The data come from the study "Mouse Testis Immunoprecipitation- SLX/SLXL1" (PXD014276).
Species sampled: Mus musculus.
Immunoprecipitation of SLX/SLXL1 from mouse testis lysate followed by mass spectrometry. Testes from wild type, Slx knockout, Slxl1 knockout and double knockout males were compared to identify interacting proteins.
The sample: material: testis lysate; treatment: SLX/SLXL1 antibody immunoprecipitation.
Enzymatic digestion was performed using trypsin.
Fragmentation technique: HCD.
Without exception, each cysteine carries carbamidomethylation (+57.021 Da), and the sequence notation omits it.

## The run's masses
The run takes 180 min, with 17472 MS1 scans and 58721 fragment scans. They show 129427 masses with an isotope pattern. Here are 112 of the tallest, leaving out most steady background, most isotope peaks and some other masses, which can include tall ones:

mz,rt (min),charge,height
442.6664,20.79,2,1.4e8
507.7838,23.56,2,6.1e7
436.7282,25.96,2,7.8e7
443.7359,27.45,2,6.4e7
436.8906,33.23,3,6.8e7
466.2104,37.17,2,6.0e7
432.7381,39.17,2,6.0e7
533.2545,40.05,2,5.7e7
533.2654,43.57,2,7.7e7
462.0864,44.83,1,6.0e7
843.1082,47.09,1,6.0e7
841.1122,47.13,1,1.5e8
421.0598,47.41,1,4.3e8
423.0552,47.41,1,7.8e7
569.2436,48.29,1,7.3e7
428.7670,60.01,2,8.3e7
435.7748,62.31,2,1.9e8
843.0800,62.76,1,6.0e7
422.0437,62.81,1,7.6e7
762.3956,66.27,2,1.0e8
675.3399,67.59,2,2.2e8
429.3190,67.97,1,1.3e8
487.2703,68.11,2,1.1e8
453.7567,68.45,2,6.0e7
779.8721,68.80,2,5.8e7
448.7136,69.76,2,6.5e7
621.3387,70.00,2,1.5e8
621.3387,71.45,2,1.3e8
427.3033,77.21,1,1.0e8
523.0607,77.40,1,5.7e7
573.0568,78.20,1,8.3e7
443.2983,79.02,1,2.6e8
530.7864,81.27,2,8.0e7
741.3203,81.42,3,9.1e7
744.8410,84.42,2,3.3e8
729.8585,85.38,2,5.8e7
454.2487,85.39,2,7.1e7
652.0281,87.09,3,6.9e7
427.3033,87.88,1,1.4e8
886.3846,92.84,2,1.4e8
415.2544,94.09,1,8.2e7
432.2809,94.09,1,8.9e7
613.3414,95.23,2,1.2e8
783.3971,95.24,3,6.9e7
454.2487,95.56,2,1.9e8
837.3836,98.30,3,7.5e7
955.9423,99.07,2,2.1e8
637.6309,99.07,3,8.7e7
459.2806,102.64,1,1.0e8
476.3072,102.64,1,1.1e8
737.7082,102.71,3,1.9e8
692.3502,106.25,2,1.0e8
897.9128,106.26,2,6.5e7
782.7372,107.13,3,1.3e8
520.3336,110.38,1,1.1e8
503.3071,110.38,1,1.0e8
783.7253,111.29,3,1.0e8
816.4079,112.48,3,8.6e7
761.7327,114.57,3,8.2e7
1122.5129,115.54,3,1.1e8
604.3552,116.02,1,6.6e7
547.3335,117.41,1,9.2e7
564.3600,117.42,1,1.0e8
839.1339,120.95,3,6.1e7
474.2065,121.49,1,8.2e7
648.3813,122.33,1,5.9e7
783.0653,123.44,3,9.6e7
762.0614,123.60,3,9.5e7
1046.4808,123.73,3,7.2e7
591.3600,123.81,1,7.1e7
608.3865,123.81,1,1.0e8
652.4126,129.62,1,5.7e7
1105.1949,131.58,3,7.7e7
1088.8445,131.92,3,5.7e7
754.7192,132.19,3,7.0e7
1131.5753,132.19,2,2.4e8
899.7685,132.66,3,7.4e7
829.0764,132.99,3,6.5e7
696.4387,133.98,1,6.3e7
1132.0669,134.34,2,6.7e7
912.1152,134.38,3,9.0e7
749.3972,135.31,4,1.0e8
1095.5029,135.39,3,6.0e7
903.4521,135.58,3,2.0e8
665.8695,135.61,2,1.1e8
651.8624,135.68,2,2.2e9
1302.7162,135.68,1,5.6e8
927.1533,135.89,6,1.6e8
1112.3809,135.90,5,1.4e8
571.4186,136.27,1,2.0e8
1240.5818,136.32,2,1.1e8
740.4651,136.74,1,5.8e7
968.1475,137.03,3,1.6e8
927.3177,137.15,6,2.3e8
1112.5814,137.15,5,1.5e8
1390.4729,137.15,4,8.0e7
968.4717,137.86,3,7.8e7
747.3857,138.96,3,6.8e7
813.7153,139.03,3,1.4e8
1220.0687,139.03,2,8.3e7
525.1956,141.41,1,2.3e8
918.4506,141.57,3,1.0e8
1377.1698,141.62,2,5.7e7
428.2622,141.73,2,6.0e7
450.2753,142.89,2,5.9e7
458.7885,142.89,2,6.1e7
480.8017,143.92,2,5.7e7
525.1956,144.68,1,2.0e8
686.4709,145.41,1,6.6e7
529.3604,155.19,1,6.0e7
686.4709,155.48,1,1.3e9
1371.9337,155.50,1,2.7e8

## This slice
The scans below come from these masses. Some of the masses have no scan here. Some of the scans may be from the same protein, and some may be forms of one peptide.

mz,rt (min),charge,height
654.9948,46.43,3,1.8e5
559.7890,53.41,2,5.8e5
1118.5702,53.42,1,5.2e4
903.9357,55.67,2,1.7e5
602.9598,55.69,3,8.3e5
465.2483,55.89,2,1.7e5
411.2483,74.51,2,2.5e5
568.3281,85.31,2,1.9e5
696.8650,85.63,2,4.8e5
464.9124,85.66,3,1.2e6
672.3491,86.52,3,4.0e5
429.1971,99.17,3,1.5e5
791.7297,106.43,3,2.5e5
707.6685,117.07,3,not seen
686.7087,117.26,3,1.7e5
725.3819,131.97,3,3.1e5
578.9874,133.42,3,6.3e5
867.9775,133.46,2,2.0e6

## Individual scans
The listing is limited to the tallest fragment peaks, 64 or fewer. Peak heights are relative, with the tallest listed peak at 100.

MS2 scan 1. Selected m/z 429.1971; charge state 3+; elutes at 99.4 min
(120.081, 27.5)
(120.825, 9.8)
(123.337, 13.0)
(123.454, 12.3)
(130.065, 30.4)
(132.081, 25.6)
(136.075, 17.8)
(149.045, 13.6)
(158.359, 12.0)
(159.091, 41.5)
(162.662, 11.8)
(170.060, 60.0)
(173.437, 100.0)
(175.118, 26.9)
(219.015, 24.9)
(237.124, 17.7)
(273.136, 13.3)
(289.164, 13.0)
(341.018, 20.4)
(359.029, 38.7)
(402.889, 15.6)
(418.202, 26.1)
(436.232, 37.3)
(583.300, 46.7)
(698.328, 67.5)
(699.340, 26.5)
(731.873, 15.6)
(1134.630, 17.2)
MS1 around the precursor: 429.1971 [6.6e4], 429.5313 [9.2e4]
Peak identities:
  175.118 y1
  289.164 y2
  436.232 y3
  583.300 y4
  698.328 y5
  418.202 y6^2
  120.081 imm F
  136.075 imm Y
  159.091 imm W
Possible peptides:
1. WTYHDFFNR | very high, 99%

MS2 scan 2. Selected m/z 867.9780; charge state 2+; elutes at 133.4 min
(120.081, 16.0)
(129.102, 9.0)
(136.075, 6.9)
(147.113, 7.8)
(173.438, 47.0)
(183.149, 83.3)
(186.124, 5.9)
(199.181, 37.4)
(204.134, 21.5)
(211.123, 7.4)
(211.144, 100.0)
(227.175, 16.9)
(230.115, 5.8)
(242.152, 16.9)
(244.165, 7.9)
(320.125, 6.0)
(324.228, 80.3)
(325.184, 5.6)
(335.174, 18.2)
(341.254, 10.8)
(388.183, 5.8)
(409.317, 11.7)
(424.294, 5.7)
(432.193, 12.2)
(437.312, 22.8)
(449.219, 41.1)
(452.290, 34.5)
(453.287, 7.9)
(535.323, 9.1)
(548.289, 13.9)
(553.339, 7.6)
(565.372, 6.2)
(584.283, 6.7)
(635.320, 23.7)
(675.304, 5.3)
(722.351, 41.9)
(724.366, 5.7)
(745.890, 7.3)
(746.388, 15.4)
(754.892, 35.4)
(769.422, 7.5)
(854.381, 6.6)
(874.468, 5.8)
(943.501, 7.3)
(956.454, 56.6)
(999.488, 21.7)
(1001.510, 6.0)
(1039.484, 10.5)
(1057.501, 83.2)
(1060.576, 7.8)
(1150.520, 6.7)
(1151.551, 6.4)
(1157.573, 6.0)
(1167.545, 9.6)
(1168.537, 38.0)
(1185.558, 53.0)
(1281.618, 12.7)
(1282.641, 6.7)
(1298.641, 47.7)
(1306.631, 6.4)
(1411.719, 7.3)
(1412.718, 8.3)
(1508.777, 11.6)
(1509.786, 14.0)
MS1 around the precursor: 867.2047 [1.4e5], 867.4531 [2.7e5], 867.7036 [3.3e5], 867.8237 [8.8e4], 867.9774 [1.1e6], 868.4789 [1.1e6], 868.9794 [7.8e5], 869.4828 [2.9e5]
Peak identities:
  147.113 y1
  204.134 y2
  335.174 y3
  449.219 y4
  548.289 y5
  635.320 y6
  722.351 y7
  956.454 y9
  1057.501 y10
  1185.558 y11
  1298.641 y12
  1411.719 y13
  1508.777 y14
  754.892 y14^2
  227.175 b2
  324.228 b3
  437.312 b4
  129.102 y1-H2O
  186.124 y2-H2O
  432.193 y4-NH3
  1039.484 y10-H2O
  1167.545 y11-H2O
  1168.537 y11-NH3
  584.283 y11-H2O^2
  1281.618 y12-NH3
  745.890 y14-H2O^2
  746.388 y14-NH3^2
  199.181 a2
  409.317 a4
  183.149 int. LP-CO
  211.144 int. LP
  230.115 int. QT
  242.152 int. LQ
  388.183 int. SSVN
  452.290 int. PLLQ
  553.339 int. PLLQT
  120.081 imm F
  1412.718 y13 M+1
  1509.786 y14 M+1
Possible peptides:
1. LLPLLQTSFSSVNMGK | very high, 99%

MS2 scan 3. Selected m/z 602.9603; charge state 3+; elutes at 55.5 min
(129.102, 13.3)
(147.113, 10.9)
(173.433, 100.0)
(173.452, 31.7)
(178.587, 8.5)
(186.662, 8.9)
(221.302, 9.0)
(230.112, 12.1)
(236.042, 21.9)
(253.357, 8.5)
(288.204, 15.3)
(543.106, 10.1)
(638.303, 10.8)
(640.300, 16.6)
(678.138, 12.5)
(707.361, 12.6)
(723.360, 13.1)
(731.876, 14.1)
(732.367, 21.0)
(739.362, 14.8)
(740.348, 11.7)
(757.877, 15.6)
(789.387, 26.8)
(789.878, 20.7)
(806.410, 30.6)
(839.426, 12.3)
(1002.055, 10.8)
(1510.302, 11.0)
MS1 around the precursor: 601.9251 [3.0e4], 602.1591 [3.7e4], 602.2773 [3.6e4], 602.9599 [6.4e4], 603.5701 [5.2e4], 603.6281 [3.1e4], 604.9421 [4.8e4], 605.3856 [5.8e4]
Peak identities:
  147.113 y1
  640.300 y5
  739.362 y6
  731.876 y12^2
  789.387 y13^2
  230.112 b2
  129.102 y1-H2O
  723.360 y12-NH3^2
Possible peptides:
1. TQDQRPQDVVSNYEK | high, 90%

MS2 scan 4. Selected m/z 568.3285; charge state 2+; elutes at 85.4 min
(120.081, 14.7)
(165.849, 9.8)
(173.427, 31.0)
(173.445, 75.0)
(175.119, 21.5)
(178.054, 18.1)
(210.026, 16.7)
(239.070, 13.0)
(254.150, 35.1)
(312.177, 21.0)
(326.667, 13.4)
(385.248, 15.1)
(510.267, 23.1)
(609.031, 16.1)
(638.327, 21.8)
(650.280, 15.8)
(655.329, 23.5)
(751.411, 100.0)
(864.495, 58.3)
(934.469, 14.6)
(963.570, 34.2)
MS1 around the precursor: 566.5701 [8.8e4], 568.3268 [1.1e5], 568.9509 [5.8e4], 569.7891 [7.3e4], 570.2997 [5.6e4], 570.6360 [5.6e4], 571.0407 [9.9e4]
Peak identities:
  175.119 y1
  510.267 y4
  638.327 y5
  751.411 y6
  864.495 y7
  963.570 y8
  385.248 b4
  254.150 b3-H2O
  120.081 imm F
Possible peptides:
1. ATVIIQSFTR | very high, 99%

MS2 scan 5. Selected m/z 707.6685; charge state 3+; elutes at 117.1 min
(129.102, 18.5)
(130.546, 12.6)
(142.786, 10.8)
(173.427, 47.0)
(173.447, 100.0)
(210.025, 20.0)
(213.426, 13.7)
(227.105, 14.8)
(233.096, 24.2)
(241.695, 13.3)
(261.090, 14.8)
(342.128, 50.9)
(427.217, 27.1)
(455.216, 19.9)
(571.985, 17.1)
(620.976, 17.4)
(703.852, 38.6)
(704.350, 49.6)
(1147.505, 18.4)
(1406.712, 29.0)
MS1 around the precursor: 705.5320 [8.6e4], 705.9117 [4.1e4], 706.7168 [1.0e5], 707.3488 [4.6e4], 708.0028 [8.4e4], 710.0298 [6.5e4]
Peak identities:
  1406.712 y12
  703.852 y12^2
  620.976 y16^3
  261.090 b2
  129.102 y1-H2O
  233.096 a2
  704.350 y12^2 M+1
Possible peptides:
1. MEPEDIPADDMKDFNIIK | low, 60%

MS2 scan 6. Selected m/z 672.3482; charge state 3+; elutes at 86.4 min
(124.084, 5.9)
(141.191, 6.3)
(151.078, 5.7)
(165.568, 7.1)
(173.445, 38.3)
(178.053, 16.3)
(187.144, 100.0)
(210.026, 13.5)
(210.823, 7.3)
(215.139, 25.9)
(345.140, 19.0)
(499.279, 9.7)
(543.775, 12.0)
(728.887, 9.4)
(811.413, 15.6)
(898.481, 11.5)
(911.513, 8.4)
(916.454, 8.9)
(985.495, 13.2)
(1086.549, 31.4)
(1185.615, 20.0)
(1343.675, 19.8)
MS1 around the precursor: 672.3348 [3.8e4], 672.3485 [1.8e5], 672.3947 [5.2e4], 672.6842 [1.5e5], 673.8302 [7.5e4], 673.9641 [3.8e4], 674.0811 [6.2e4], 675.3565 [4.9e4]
Peak identities:
  985.495 y9
  1086.549 y10
  543.775 y10^2
  1185.615 y11
  1343.675 y13
  728.887 y14^2
  215.139 b2
  187.144 a2
  345.140 int. SEQ
Possible peptides:
1. TLSEQLSAVTSSHAVEVEK | high, 90%

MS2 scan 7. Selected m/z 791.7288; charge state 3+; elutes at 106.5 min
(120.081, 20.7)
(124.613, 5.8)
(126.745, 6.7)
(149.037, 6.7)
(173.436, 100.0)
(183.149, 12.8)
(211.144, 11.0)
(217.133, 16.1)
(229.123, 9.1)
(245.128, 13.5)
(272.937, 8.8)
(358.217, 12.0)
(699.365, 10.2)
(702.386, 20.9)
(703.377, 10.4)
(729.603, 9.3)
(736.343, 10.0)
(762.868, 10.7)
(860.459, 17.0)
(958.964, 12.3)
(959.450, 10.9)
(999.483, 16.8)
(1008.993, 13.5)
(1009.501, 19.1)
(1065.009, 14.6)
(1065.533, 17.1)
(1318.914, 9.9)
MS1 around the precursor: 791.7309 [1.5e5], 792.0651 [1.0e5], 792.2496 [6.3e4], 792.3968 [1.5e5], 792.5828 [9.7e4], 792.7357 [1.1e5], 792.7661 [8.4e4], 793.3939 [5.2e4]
Peak identities:
  702.386 y7
  860.459 y9
  958.964 y18^2
  245.128 b2
  358.217 b3
  999.483 y19-H2O^2
  217.133 a2
  120.081 imm F
Possible peptides:
1. FPLVADLFHDDKDSAPATNTAK | low, 60%

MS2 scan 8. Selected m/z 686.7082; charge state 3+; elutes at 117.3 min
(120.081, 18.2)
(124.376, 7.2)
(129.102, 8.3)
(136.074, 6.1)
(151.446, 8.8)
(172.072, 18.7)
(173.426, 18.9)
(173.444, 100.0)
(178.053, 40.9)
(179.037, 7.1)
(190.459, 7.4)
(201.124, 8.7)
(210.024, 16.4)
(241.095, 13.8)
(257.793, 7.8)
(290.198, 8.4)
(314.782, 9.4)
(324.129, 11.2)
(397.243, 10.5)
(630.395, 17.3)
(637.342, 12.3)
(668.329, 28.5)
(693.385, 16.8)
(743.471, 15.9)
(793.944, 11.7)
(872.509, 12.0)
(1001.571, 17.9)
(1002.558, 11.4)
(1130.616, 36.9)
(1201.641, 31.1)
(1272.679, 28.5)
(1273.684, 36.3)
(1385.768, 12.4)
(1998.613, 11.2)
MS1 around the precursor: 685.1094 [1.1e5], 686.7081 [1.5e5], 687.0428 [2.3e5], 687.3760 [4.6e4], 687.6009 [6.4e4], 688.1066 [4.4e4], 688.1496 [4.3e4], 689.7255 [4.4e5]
Peak identities:
  630.395 y5
  743.471 y6
  872.509 y7
  1001.571 y8
  1130.616 y9
  1201.641 y10
  1272.679 y11
  1385.768 y12
  693.385 y12^2
  172.072 b2
  129.102 y1-H2O
  241.095 b3-H2O
  1273.684 y11 M+1
Possible peptides:
1. NGSTISLLAAEEEINQLKK | very high, 99%

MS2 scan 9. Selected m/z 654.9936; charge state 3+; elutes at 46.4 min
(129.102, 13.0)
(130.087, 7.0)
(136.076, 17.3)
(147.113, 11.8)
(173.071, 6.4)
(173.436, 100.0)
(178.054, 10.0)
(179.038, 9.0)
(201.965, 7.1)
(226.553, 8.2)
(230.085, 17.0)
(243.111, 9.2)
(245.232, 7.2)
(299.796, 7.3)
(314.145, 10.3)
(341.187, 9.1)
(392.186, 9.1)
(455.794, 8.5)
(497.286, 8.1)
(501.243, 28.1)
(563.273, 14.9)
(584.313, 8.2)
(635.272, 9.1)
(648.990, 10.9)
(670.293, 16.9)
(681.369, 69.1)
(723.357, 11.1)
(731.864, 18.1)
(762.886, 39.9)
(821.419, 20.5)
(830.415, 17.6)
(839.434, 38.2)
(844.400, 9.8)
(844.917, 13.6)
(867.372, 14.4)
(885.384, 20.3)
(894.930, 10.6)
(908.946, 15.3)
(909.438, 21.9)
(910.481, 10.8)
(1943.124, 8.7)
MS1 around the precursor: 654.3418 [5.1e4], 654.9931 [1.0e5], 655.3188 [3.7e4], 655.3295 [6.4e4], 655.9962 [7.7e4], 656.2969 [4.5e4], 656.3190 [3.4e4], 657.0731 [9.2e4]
Peak identities:
  147.113 y1
  731.864 y12^2
  501.243 b4
  563.273 b9^2
  762.886 b13^2
  844.400 b14^2
  908.946 b15^2
  129.102 y1-H2O
  130.087 y1-NH3
  821.419 y7-NH3
  723.357 y12-NH3^2
  894.930 y15-H2O^2
  648.990 prec-H2O^3
  136.076 imm Y
Possible peptides:
1. RTQDQRPQDVVSNYEK | high, 90%

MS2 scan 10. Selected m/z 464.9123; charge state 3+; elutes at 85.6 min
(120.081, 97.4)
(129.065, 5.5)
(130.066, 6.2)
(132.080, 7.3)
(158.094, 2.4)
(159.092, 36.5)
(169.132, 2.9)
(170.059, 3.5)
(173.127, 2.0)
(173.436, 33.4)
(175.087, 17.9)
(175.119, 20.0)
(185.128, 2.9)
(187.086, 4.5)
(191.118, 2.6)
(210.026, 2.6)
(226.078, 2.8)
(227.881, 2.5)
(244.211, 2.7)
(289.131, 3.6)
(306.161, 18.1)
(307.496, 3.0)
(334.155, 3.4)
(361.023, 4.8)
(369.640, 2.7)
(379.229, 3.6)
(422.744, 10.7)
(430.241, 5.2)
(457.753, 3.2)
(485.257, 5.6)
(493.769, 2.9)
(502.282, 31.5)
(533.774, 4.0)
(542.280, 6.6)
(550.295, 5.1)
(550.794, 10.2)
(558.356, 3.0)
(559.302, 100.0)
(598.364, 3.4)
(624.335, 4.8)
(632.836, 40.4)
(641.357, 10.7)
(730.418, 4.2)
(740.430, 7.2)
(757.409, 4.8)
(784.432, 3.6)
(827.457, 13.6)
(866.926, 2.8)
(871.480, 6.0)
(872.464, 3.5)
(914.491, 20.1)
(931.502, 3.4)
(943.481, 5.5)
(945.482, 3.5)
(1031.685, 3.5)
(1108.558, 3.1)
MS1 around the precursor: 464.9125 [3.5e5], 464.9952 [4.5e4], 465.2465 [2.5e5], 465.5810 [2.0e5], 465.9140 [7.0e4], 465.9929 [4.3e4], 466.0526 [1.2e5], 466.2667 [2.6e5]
Peak identities:
  175.119 y1
  306.161 y2
  502.282 y4
  379.229 y6^2
  422.744 y7^2
  559.302 y9^2
  632.836 y10^2
  129.065 b2
  158.094 y1-NH3
  289.131 y2-NH3
  485.257 y4-NH3
  641.357 y5-NH3
  740.430 y6-NH3
  827.457 y7-NH3
  914.491 y8-NH3
  457.753 y8-NH3^2
  550.295 y9-H2O^2
  334.155 int. FW
  430.241 int. SSVR
  120.081 imm F
  159.092 imm W
Possible peptides:
1. GAFWSSVRPVMR | very high, 99%

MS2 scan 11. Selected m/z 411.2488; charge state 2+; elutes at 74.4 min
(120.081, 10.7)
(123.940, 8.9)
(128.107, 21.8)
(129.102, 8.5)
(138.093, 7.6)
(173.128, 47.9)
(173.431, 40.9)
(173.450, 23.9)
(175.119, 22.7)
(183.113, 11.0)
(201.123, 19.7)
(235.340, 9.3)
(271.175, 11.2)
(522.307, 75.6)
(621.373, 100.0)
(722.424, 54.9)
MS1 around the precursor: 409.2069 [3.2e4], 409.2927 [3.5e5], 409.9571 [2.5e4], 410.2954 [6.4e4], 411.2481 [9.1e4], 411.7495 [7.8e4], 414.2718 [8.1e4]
Peak identities:
  175.119 y1
  522.307 y4
  621.373 y5
  722.424 y6
  201.123 b2
  271.175 y2-NH3
  183.113 b2-H2O
  173.128 a2
  120.081 imm F
Possible peptides:
1. VTVSFIR | high, 90%

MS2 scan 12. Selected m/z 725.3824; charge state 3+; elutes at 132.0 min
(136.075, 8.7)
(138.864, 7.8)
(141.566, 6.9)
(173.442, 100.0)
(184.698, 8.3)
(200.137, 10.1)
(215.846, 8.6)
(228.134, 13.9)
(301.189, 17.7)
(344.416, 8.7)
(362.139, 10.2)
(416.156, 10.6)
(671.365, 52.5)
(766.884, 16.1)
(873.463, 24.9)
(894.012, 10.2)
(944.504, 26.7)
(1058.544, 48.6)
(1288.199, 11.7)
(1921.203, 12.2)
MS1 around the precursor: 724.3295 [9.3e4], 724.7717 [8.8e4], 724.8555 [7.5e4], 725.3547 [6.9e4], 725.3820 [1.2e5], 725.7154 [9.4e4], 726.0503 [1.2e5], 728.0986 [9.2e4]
Peak identities:
  671.365 y5
  873.463 y7
  944.504 y8
  1058.544 y9
  766.884 y13^2
  228.134 int. LN
  362.139 int. MET
  136.075 imm Y
Possible peptides:
1. TSLNLLMETLNATTPHYVR | high, 90%

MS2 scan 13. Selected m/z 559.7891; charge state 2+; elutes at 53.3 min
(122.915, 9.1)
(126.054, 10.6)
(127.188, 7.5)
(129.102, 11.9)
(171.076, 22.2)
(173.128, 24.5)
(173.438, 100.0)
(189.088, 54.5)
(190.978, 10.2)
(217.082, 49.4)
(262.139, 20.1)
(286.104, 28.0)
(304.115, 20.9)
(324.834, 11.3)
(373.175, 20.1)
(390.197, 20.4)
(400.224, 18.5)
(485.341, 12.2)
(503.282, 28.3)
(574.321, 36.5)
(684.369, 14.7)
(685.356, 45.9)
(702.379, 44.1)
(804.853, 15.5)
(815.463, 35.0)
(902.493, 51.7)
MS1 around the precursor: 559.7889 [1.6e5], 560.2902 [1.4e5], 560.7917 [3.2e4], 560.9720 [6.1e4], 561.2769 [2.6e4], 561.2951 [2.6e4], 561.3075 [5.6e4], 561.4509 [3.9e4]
Peak identities:
  262.139 y2
  390.197 y3
  503.282 y4
  574.321 y5
  702.379 y6
  815.463 y7
  902.493 y8
  217.082 b2
  304.115 b3
  129.102 y1-H2O
  373.175 y3-NH3
  684.369 y6-H2O
  685.356 y6-NH3
  286.104 b3-H2O
  189.088 a2
Possible peptides:
1. SESLQALQDK | very high, 99%

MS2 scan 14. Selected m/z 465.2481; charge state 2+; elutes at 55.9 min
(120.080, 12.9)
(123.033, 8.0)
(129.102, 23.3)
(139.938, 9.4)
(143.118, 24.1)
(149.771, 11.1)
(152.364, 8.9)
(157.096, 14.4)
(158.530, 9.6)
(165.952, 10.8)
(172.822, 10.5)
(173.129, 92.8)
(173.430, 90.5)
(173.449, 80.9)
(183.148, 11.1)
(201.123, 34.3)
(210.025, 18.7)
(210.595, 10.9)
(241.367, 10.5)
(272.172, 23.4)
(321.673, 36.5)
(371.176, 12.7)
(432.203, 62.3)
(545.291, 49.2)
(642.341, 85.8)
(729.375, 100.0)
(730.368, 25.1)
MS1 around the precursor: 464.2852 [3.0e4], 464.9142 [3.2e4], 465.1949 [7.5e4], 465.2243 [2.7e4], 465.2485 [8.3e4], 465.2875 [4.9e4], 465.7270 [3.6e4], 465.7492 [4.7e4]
Peak identities:
  272.172 y2
  432.203 y3
  545.291 y4
  642.341 y5
  321.673 y5^2
  729.375 y6
  201.123 b2
  173.129 a2
  371.176 int. PIC
Possible peptides:
1. SLSPICPR | very high, 99%

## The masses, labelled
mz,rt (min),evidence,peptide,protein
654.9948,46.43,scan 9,RTQDQRPQDVVSNYEK,Spata18
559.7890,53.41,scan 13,SESLQALQDK,Spata18
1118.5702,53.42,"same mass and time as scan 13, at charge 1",SESLQALQDK,Spata18
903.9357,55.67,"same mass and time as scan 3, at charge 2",TQDQRPQDVVSNYEK,Spata18
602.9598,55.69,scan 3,TQDQRPQDVVSNYEK,Spata18
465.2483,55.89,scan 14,SLSPICPR,Spata18
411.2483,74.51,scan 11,VTVSFIR,Myo5b
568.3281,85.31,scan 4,ATVIIQSFTR,Myo5b
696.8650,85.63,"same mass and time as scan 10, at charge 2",GAFWSSVRPVMR,Spata18
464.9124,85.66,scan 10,GAFWSSVRPVMR,Spata18
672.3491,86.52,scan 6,TLSEQLSAVTSSHAVEVEK,Myo5b
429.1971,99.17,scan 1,WTYHDFFNR,Myo5b
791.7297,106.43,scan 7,FPLVADLFHDDKDSAPATNTAK (uncertain),"Myo5b, if the peptide is right"
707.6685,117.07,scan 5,MEPEDIPADDMKDFNIIK (uncertain),"Zbtb1, if the peptide is right"
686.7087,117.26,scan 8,NGSTISLLAAEEEINQLKK,Spata18
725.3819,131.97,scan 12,TSLNLLMETLNATTPHYVR,Myo5b
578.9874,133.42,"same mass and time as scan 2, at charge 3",LLPLLQTSFSSVNMGK,Spata18
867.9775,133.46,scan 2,LLPLLQTSFSSVNMGK,Spata18

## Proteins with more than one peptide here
- Scans 1, 4, 6, 11 and 12: 5 peptides of Unconventional myosin-Vb (Myo5b, P21271). These scans cover residues 639-657, 699-707, 839-848, 944-962 and 1759-1765 of its 1818 residues. Scan 7 may belong here too.
- Scans 2, 3, 8, 9, 10, 13 and 14: 7 peptides of Mitochondria-eating protein (Spata18, Q0P557). These scans cover residues 11-20, 78-93, 152-170, 203-218, 490-501 and 506-513 of its 537 residues.